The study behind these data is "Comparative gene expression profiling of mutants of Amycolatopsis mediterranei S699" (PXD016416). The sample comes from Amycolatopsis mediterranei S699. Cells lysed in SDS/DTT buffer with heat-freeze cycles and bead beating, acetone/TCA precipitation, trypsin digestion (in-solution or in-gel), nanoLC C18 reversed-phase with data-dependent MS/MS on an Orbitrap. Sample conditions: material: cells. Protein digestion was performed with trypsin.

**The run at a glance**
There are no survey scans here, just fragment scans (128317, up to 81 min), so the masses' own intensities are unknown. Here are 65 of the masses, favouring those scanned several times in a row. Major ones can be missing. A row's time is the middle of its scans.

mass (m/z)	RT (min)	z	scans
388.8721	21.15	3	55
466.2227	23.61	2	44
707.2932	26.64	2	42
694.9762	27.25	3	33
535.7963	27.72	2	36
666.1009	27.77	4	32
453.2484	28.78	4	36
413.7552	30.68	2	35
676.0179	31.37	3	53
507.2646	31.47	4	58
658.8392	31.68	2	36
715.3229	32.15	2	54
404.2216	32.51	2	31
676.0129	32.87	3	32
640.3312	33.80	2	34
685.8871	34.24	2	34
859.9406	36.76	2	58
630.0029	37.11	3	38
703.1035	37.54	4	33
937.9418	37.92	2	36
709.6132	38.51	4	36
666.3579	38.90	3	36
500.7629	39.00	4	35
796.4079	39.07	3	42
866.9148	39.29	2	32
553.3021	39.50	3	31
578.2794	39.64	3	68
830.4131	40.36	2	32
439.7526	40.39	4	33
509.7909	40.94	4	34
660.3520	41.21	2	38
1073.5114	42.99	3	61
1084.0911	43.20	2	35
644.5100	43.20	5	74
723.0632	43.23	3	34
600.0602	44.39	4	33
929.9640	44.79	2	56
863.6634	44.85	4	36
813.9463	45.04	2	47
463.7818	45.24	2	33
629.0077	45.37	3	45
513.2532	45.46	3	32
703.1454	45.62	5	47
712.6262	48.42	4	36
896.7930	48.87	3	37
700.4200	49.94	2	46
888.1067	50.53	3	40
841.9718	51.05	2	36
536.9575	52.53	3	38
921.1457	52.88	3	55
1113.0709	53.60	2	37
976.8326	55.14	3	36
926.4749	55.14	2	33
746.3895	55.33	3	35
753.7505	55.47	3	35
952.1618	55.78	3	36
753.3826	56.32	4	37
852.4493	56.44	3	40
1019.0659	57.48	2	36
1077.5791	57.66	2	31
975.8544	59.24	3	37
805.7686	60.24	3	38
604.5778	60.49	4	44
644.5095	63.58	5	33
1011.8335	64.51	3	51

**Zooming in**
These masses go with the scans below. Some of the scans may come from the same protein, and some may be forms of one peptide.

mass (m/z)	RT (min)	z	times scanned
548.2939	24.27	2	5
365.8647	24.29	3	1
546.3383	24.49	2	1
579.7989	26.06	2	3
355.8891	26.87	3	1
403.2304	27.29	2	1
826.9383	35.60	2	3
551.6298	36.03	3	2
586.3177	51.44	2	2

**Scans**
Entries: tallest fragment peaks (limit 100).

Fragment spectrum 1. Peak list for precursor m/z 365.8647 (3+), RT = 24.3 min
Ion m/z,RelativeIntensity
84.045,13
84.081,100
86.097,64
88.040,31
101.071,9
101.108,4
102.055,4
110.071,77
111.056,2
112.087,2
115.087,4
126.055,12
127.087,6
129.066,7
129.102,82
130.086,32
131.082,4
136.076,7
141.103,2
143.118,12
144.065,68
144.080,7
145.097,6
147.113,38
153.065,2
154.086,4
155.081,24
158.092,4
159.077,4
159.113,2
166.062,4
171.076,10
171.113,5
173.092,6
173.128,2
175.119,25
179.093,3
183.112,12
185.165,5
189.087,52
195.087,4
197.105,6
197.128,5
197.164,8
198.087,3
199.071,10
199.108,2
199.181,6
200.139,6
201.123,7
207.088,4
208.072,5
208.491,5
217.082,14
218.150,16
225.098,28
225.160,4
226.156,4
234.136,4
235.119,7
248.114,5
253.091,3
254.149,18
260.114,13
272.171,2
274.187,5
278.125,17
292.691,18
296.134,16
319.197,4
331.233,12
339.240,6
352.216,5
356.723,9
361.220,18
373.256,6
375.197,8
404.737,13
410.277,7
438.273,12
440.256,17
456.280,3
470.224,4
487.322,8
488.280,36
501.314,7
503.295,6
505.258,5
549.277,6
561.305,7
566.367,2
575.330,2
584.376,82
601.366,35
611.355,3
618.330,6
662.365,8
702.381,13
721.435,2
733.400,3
Marked peaks: 147.11 -> y1; 218.15 -> y2; 331.23 -> y3; 487.32 -> y5; 584.38 -> y6; 292.69 -> y6(2+); 721.44 -> y7; 361.22 -> y7(2+); 404.74 -> y8(2+); 440.26 -> y9(2+); 217.08 -> b2; 129.10 -> y1-H2O; 130.09 -> y1-NH3; 200.14 -> y2-H2O; 201.12 -> y2-NH3; 199.07 -> b2-H2O; 88.04 -> a1; 189.09 -> a2; 254.15 -> int(PGV); 278.13 -> int(ASH-H2O); 296.13 -> int(ASH); 438.27 -> int(PGVLA); 84.08 -> immonium K-NH3; 86.10 -> immonium L/I; 101.11 -> immonium K; 110.07 -> immonium H
Possible peptides:
- DTASHPGVLAK	99%
From: Short-chain dehydrogenase (RAM_01160, A0A9R0NQF9)

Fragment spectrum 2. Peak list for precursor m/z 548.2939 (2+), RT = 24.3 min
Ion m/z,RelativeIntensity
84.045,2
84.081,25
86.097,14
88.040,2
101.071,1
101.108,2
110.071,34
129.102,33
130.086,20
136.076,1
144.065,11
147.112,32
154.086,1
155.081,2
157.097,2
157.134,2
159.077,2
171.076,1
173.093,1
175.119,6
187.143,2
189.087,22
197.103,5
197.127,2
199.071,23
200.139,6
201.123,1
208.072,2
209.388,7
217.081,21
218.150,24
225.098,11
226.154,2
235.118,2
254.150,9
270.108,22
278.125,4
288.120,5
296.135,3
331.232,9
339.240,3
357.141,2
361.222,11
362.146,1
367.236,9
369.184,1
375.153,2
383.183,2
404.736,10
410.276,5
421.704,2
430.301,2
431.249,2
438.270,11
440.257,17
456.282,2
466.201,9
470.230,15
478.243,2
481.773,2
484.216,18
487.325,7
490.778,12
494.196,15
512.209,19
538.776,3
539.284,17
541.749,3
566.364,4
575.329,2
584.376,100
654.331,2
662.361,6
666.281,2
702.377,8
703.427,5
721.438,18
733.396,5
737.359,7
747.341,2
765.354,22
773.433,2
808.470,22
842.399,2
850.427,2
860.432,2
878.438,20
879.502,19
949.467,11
Same neutral mass as scan 1, at another charge and at about the same time. Shared peaks include that scan's y2, y3, y5, y6, y7, y7(2+), y8(2+) and y9(2+).
Marked peaks: 147.11 -> y1; 218.15 -> y2; 331.23 -> y3; 430.30 -> y4; 487.33 -> y5; 584.38 -> y6; 721.44 -> y7; 361.22 -> y7(2+); 808.47 -> y8; 404.74 -> y8(2+); 879.50 -> y9; 440.26 -> y9(2+); 490.78 -> y10(2+); 217.08 -> b2; 288.12 -> b3; 375.15 -> b4; 512.21 -> b5; 666.28 -> b7; 765.35 -> b8; 383.18 -> b8(2+); 878.44 -> b9; 949.47 -> b10; 129.10 -> y1-H2O; 130.09 -> y1-NH3; 200.14 -> y2-H2O; 201.12 -> y2-NH3; 431.25 -> y9-H2O(2+); 481.77 -> y10-H2O(2+); 199.07 -> b2-H2O; 270.11 -> b3-H2O; 357.14 -> b4-H2O; 494.20 -> b5-H2O; 296.14 -> b6-H2O(2+); 747.34 -> b8-H2O; 860.43 -> b9-H2O; 88.04 -> a1; 189.09 -> a2; 484.22 -> a5; 737.36 -> a8; 539.28 -> prec-H2O(2+); 155.08 -> int(PG); 157.10 -> int(GV); 159.08 -> int(AS); 173.09 -> int(TA); 197.10 -> int(SH-CO); 225.10 -> int(SH); 235.12 -> int(HP); 254.15 -> int(PGV); 367.24 -> int(PGVL); 438.27 -> int(PGVLA); 84.08 -> immonium K-NH3; 86.10 -> immonium L/I; 101.11 -> immonium K; 110.07 -> immonium H
Possible peptides:
- DTASHPGVLAK	99%
From: Short-chain dehydrogenase (RAM_01160, A0A9R0NQF9)

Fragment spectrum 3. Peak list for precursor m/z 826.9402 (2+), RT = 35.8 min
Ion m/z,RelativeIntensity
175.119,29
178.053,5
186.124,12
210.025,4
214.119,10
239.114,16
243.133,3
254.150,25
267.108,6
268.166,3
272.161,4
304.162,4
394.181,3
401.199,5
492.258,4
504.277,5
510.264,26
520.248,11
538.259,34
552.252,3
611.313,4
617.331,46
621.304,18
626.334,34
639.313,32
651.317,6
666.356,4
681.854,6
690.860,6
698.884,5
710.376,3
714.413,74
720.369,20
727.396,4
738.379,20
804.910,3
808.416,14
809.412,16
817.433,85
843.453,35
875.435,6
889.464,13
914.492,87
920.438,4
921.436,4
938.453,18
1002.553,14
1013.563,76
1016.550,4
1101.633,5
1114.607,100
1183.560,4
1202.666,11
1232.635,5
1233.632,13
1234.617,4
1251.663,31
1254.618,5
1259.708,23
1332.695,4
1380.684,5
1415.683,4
Marked peaks: 175.12 -> y1; 304.16 -> y2; 889.46 -> y9; 1002.55 -> y10; 1101.63 -> y11; 1202.67 -> y12; 1259.71 -> y13; 698.88 -> y14(2+); 727.40 -> y15(2+); 394.18 -> b4; 552.25 -> b6; 651.32 -> b7; 239.11 -> b3-H2O; 817.43 -> b9-H2O; 1332.70 -> b15-NH3; 666.36 -> b15-H2O(2+)
Possible peptides:
- AQGHGTVIALSSVAGER	98%
From: Short-chain dehydrogenase (RAM_01160, A0A9R0NQF9)
Probable co-eluting peptide: GTLEHTVAEPITVER/2 at m/z 826.44, with 272.16 -> b3; 504.28 -> y4; 538.26 -> b5; 639.31 -> b6; 714.41 -> y6; 738.38 -> b7; 809.41 -> b8; 843.45 -> y7; 914.49 -> y8; 938.45 -> b9; 1013.56 -> y9; 1114.61 -> y10; 1251.66 -> y11

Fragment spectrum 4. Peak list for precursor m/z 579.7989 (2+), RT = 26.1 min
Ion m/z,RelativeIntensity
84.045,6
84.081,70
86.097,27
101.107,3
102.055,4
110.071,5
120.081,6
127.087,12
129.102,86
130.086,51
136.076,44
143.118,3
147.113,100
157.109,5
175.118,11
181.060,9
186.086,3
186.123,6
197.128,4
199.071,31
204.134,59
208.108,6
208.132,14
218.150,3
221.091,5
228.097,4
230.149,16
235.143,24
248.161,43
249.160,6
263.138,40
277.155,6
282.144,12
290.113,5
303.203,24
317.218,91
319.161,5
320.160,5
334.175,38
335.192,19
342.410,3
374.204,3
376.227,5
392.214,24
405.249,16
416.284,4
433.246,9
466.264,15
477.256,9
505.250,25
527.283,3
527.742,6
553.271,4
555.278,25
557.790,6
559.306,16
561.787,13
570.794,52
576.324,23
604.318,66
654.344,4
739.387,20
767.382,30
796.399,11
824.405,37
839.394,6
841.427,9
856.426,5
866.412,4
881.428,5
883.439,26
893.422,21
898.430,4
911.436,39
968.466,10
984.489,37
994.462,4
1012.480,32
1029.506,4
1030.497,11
Marked peaks: 147.11 -> y1; 248.16 -> y2; 335.19 -> y3; 392.21 -> y4; 555.28 -> y5; 654.34 -> y6; 505.25 -> b4; 604.32 -> b5; 767.38 -> b6; 824.41 -> b7; 911.44 -> b8; 1012.48 -> b9; 129.10 -> y1-H2O; 130.09 -> y1-NH3; 230.15 -> y2-H2O; 374.20 -> y4-H2O; 319.16 -> y6-NH3(2+); 898.43 -> y8-NH3; 984.49 -> y9-H2O; 893.42 -> b8-H2O; 994.46 -> b9-H2O; 477.26 -> a4; 576.32 -> a5; 739.39 -> a6; 883.44 -> a8; 570.79 -> prec-H2O(2+); 221.09 -> int(YG); 235.14 -> int(VY-CO); 263.14 -> int(VY); 320.16 -> int(VYG); 84.08 -> immonium K-NH3; 101.11 -> immonium K; 120.08 -> immonium F; 136.08 -> immonium Y
Possible peptides:
- RSNFVYGSTK	99%
From: Short-chain dehydrogenase (RAM_01160, A0A9R0NQF9)

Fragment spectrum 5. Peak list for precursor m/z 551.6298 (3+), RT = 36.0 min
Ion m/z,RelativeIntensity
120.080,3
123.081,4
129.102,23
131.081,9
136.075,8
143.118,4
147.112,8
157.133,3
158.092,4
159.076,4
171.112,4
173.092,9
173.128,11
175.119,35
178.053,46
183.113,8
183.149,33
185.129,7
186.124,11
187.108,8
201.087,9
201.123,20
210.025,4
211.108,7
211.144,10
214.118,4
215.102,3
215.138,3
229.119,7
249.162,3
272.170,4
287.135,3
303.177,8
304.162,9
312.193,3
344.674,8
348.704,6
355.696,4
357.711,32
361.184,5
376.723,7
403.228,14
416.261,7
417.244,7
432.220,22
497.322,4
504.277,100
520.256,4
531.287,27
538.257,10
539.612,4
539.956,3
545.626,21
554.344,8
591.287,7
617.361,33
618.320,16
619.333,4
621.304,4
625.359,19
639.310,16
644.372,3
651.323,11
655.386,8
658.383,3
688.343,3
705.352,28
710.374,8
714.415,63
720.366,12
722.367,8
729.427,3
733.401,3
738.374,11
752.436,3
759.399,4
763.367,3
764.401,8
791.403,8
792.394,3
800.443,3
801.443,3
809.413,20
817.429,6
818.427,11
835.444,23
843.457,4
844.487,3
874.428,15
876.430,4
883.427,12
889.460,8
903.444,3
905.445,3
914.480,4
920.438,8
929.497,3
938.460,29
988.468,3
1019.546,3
The same neutral mass as scan 3, at another charge and at about the same time. The peaks in common include scan 3's b7, y1, y2 and y9.
Marked peaks: 175.12 -> y1; 304.16 -> y2; 361.18 -> y3; 432.22 -> y4; 531.29 -> y5; 618.32 -> y6; 705.35 -> y7; 818.43 -> y8; 889.46 -> y9; 651.32 -> b7; 764.40 -> b8; 835.44 -> b9; 158.09 -> y1-NH3; 287.14 -> y2-NH3; 817.43 -> b9-H2O; 545.63 -> prec-H2O(3+)
Possible peptides:
- AQGHGTVIALSSVAGER	99%
From: Short-chain dehydrogenase (RAM_01160, A0A9R0NQF9)
Probable co-eluting peptide: GTLEHTVAEPITVER/3 at m/z 551.29, with 159.08 -> b2; 403.23 -> y3; 504.28 -> y4; 538.26 -> b5; 617.36 -> y5; 639.31 -> b6; 714.42 -> y6; 738.37 -> b7; 809.41 -> b8; 843.46 -> y7; 938.46 -> b9

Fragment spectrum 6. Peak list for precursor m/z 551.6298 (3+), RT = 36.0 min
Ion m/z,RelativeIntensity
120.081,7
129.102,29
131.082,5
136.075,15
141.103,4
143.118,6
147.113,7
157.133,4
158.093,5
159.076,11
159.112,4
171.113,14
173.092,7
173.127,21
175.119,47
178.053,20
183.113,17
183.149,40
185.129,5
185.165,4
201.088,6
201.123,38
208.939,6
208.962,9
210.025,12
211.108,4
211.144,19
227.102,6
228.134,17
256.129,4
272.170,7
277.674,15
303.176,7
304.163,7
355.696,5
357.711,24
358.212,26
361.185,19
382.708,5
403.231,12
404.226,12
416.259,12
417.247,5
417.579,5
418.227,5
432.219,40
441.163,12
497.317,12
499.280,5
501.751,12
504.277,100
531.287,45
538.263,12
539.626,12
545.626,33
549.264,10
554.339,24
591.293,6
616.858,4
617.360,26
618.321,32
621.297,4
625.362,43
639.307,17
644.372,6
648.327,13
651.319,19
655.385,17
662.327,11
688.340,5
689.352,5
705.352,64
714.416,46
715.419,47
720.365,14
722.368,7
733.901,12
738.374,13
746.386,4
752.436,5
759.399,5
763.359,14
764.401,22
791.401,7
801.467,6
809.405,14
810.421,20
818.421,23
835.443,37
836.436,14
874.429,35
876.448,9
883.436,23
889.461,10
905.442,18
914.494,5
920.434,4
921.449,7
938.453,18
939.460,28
The same precursor as scan 5 and at about the same time. The peaks in common include scan 5's y2, y3, y4, y5, y6, y7, y8 and y9.
Marked peaks: 175.12 -> y1; 304.16 -> y2; 361.19 -> y3; 432.22 -> y4; 531.29 -> y5; 618.32 -> y6; 705.35 -> y7; 818.42 -> y8; 889.46 -> y9; 651.32 -> b7; 764.40 -> b8; 382.71 -> b8(2+); 835.44 -> b9; 418.23 -> b9(2+); 158.09 -> y1-NH3; 688.34 -> y7-NH3; 746.39 -> b8-H2O; 545.63 -> prec-H2O(3+); 228.13 -> int(VAG)
Possible peptides:
- AQGHGTVIALSSVAGER	99%
From: Short-chain dehydrogenase (RAM_01160, A0A9R0NQF9)
Probable co-eluting peptide: GTLEHTVAEPITVER/3 at m/z 551.29, with 159.08 -> b2; 403.23 -> y3; 504.28 -> y4; 538.26 -> b5; 617.36 -> y5; 639.31 -> b6; 714.42 -> y6; 738.37 -> b7; 914.49 -> y8; 938.45 -> b9

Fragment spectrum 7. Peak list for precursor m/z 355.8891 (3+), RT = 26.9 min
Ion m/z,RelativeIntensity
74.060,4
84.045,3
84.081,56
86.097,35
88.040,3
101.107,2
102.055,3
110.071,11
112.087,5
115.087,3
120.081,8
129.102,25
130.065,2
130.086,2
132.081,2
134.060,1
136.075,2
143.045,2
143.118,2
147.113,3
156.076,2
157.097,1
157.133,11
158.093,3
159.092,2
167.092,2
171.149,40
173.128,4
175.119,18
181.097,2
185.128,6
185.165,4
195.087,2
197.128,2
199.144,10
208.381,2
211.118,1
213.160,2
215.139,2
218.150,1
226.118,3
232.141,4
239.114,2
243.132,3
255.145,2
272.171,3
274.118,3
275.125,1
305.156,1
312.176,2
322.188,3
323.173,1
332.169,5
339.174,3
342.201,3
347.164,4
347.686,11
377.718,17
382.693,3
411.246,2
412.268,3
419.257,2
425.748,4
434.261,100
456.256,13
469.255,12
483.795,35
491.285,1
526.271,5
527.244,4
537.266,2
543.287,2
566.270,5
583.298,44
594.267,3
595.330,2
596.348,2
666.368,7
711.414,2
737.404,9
Marked peaks: 175.12 -> y1; 272.17 -> y2; 456.26 -> y4; 342.20 -> y6(2+); 377.72 -> y7(2+); 434.26 -> y8(2+); 483.80 -> y9(2+); 199.14 -> b2; 158.09 -> y1-NH3; 255.15 -> y2-NH3; 595.33 -> y5-NH3; 666.37 -> y6-NH3; 737.40 -> y7-NH3; 425.75 -> y8-NH3(2+); 171.15 -> a2; 157.13 -> int(LA-CO); 185.13 -> int(LA); 185.17 -> int(VL-CO); 213.16 -> int(VL); 412.27 -> int(LAAR); 86.10 -> immonium L/I; 112.09 -> immonium R-NH3
Possible peptides:
- VVLAARPSPR	99%
From: Short-chain dehydrogenase (RAM_01160, A0A9R0NQF9)

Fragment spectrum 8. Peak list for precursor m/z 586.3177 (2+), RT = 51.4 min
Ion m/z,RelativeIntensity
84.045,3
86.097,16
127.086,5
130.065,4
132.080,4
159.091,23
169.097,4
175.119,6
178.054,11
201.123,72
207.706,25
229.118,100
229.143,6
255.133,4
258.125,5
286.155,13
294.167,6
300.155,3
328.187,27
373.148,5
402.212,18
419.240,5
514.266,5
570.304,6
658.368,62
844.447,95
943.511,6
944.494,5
Marked peaks: 175.12 -> y1; 419.24 -> y3; 294.17 -> y5(2+); 658.37 -> y6; 844.45 -> y7; 943.51 -> y8; 229.12 -> b2; 328.19 -> b3; 514.27 -> b4; 402.21 -> y3-NH3; 570.30 -> y5-NH3; 201.12 -> a2; 169.10 -> int(AP); 258.13 -> int(WA); 286.16 -> int(VW); 86.10 -> immonium L/I; 159.09 -> immonium W
Possible peptides:
- DLVWAPAPFR	99%
From: Short-chain dehydrogenase (RAM_01160, A0A9R0NQF9)

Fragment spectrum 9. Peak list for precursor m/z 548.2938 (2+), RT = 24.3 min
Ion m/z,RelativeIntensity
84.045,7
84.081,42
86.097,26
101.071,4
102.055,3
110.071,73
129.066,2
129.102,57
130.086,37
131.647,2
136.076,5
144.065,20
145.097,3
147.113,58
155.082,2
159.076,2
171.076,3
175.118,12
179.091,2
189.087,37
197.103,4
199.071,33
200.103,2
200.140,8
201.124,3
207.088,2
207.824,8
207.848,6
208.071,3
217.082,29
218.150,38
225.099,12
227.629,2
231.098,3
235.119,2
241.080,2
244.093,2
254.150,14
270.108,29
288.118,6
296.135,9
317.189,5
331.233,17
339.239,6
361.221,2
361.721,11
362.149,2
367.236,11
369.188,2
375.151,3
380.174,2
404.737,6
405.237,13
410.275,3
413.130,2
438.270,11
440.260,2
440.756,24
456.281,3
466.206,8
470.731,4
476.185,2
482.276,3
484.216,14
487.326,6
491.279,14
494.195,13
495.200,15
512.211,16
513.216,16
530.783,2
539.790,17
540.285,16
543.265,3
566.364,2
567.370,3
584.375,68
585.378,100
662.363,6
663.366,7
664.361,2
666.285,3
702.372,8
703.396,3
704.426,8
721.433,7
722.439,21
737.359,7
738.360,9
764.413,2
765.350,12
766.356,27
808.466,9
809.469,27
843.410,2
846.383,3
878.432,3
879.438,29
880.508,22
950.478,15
The same precursor as scan 2 and at about the same time. Shared peaks include that scan's y3, y5, y6, y7, y7(2+), y8, y8(2+) and y9(2+).
Marked peaks: 147.11 -> y1; 218.15 -> y2; 331.23 -> y3; 487.33 -> y5; 584.38 -> y6; 721.43 -> y7; 361.22 -> y7(2+); 808.47 -> y8; 404.74 -> y8(2+); 440.26 -> y9(2+); 217.08 -> b2; 288.12 -> b3; 375.15 -> b4; 512.21 -> b5; 666.29 -> b7; 765.35 -> b8; 878.43 -> b9; 129.10 -> y1-H2O; 130.09 -> y1-NH3; 200.14 -> y2-H2O; 201.12 -> y2-NH3; 199.07 -> b2-H2O; 270.11 -> b3-H2O; 494.20 -> b5-H2O; 189.09 -> a2; 484.22 -> a5; 737.36 -> a8; 155.08 -> int(PG); 159.08 -> int(AS); 197.10 -> int(SH-CO); 207.09 -> int(SH-H2O); 225.10 -> int(SH); 235.12 -> int(HP); 254.15 -> int(PGV); 296.14 -> int(ASH); 367.24 -> int(PGVL); 438.27 -> int(PGVLA); 84.08 -> immonium K-NH3; 86.10 -> immonium L/I; 110.07 -> immonium H
Possible peptides:
- DTASHPGVLAK	99%
From: Short-chain dehydrogenase (RAM_01160, A0A9R0NQF9)

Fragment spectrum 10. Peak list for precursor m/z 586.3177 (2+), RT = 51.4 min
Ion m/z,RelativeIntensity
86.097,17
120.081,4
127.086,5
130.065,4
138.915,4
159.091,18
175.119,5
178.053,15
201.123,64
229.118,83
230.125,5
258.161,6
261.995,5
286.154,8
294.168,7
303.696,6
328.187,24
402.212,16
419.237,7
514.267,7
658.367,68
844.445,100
The same precursor as scan 8 and at about the same time. Recurring here: scan 8's b2, b3, b4, y1, y3, y5(2+), y6 and y7.
Marked peaks: 175.12 -> y1; 419.24 -> y3; 294.17 -> y5(2+); 658.37 -> y6; 844.45 -> y7; 229.12 -> b2; 328.19 -> b3; 514.27 -> b4; 402.21 -> y3-NH3; 201.12 -> a2; 258.16 -> int(VW-CO); 286.15 -> int(VW); 86.10 -> immonium L/I; 120.08 -> immonium F; 159.09 -> immonium W
Possible peptides:
- DLVWAPAPFR	99%
From: Short-chain dehydrogenase (RAM_01160, A0A9R0NQF9)

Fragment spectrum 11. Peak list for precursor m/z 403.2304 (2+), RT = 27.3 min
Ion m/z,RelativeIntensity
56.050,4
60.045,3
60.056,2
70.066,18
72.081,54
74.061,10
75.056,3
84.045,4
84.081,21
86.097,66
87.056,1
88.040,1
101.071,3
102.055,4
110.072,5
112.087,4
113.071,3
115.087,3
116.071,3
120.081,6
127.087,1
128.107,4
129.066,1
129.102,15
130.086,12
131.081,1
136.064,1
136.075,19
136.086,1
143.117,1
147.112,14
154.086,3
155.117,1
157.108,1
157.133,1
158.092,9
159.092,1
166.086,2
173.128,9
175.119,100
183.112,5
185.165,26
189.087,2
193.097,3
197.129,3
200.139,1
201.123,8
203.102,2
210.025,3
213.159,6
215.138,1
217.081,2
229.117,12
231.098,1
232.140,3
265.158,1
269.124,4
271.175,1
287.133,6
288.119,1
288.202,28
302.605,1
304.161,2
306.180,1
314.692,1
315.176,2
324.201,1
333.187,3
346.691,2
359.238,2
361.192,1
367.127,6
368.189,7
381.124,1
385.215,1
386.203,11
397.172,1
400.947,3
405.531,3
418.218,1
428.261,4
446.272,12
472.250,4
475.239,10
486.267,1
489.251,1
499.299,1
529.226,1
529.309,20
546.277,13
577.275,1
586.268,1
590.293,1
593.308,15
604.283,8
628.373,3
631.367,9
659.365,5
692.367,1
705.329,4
Marked peaks: 175.12 -> y1; 288.20 -> y2; 359.24 -> y3; 446.27 -> y4; 593.31 -> y5; 346.69 -> y6(2+); 213.16 -> b2; 157.11 -> y1-H2O; 158.09 -> y1-NH3; 271.18 -> y2-NH3; 428.26 -> y4-H2O; 529.31 -> y5-CH4SO; 628.37 -> y6-CH4SO; 314.69 -> y6-CH4SO(2+); 185.17 -> a2; 60.05 -> immonium S; 72.08 -> immonium V; 86.10 -> immonium L/I; 112.09 -> immonium R-NH3
Possible peptides:
- LVM(ox)SALR	80%
From: Short-chain dehydrogenase (RAM_01160, A0A9R0NQF9), if the peptide is right
Probable co-eluting peptide: VTEGWGR/2 at m/z 402.70, with 201.12 -> b2; 232.14 -> y2; 418.22 -> y3; 475.24 -> y4; 604.28 -> y5; 705.33 -> y6

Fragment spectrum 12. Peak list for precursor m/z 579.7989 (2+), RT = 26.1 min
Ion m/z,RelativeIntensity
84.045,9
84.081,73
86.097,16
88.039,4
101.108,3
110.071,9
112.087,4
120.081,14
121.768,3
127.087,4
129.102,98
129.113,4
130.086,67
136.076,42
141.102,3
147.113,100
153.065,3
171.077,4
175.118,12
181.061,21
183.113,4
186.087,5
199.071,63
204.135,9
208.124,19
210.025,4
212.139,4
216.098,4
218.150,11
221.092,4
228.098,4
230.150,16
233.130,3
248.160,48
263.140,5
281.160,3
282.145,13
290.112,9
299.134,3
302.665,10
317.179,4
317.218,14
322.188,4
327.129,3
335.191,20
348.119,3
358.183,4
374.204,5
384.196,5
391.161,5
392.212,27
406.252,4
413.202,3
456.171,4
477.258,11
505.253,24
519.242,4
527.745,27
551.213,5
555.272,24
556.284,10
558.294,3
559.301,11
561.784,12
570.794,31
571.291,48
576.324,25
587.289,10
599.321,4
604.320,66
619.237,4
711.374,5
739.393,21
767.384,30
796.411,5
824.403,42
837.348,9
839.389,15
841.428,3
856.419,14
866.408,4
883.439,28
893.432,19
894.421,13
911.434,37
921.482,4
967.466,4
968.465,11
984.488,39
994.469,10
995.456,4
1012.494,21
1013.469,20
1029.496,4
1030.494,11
Same precursor as scan 4 and at about the same time. Recurring here: scan 4's b7, b8, b9, y1, y2, y3, y4 and y5.
Marked peaks: 147.11 -> y1; 248.16 -> y2; 335.19 -> y3; 392.21 -> y4; 555.27 -> y5; 358.18 -> b3; 505.25 -> b4; 604.32 -> b5; 302.67 -> b5(2+); 767.38 -> b6; 384.20 -> b6(2+); 824.40 -> b7; 911.43 -> b8; 1012.49 -> b9; 129.10 -> y1-H2O; 130.09 -> y1-NH3; 230.15 -> y2-H2O; 317.18 -> y3-H2O; 374.20 -> y4-H2O; 984.49 -> y9-H2O; 587.29 -> b5-NH3; 893.43 -> b8-H2O; 894.42 -> b8-NH3; 994.47 -> b9-H2O; 995.46 -> b9-NH3; 129.11 -> a1; 477.26 -> a4; 576.32 -> a5; 739.39 -> a6; 796.41 -> a7; 883.44 -> a8; 570.79 -> prec-H2O(2+); 571.29 -> prec-NH3(2+); 221.09 -> int(YG); 263.14 -> int(VY); 84.08 -> immonium K-NH3; 101.11 -> immonium K; 112.09 -> immonium R-NH3; 120.08 -> immonium F; 136.08 -> immonium Y
Possible peptides:
- RSNFVYGSTK	99%
From: Short-chain dehydrogenase (RAM_01160, A0A9R0NQF9)

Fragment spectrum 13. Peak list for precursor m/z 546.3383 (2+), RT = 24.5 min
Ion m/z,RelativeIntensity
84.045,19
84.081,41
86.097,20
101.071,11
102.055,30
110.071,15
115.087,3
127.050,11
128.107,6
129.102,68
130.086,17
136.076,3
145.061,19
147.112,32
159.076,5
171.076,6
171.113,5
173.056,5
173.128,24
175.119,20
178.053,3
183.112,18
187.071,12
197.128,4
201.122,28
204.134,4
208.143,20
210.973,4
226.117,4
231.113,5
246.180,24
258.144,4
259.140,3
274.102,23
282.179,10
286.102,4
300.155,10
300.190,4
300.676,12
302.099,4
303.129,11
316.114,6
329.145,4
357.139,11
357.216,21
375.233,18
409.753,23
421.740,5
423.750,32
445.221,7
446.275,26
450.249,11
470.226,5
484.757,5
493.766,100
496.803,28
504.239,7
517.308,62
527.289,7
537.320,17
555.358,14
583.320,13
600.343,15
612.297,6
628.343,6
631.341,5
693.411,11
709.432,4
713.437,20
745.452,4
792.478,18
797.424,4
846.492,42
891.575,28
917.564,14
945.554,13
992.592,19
Marked peaks: 147.11 -> y1; 246.18 -> y2; 537.32 -> y5; 693.41 -> y6; 792.48 -> y7; 446.28 -> y8(2+); 992.59 -> y9; 496.80 -> y9(2+); 201.12 -> b2; 300.19 -> b3; 555.36 -> b5; 709.43 -> b7; 846.49 -> b8; 423.75 -> b8(2+); 945.55 -> b9; 129.10 -> y1-H2O; 130.09 -> y1-NH3; 183.11 -> b2-H2O; 282.18 -> b3-H2O; 173.13 -> a2; 917.56 -> a9; 84.08 -> immonium K-NH3; 110.07 -> immonium H
Possible peptides:
- VTVVRPGHVK	99%
From: Short-chain dehydrogenase (RAM_01160, A0A9R0NQF9)

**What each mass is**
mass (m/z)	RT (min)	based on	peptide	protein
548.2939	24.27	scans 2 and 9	DTASHPGVLAK	Short-chain dehydrogenase (A0A9R0NQF9)
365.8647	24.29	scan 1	DTASHPGVLAK	Short-chain dehydrogenase (A0A9R0NQF9)
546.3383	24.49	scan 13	VTVVRPGHVK	Short-chain dehydrogenase (A0A9R0NQF9)
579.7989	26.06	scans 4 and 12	RSNFVYGSTK	Short-chain dehydrogenase (A0A9R0NQF9)
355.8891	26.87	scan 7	VVLAARPSPR	Short-chain dehydrogenase (A0A9R0NQF9)
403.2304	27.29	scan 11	LVM(ox)SALR (uncertain)	Short-chain dehydrogenase (A0A9R0NQF9), if the peptide is right
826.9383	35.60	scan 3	AQGHGTVIALSSVAGER	Short-chain dehydrogenase (A0A9R0NQF9)
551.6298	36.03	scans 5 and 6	AQGHGTVIALSSVAGER	Short-chain dehydrogenase (A0A9R0NQF9)
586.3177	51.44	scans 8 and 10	DLVWAPAPFR	Short-chain dehydrogenase (A0A9R0NQF9)

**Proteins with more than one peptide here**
- Scans 1, 2, 3, 4, 5, 6, 7, 8, 9, 10, 12 and 13: 6 peptides of Short-chain dehydrogenase (RAM_01160, A0A9R0NQF9). These scans cover residues 36-45, 69-79, 133-149, 152-161, 182-191 and 223-232 of its 251 residues. Scan 11 may belong here too.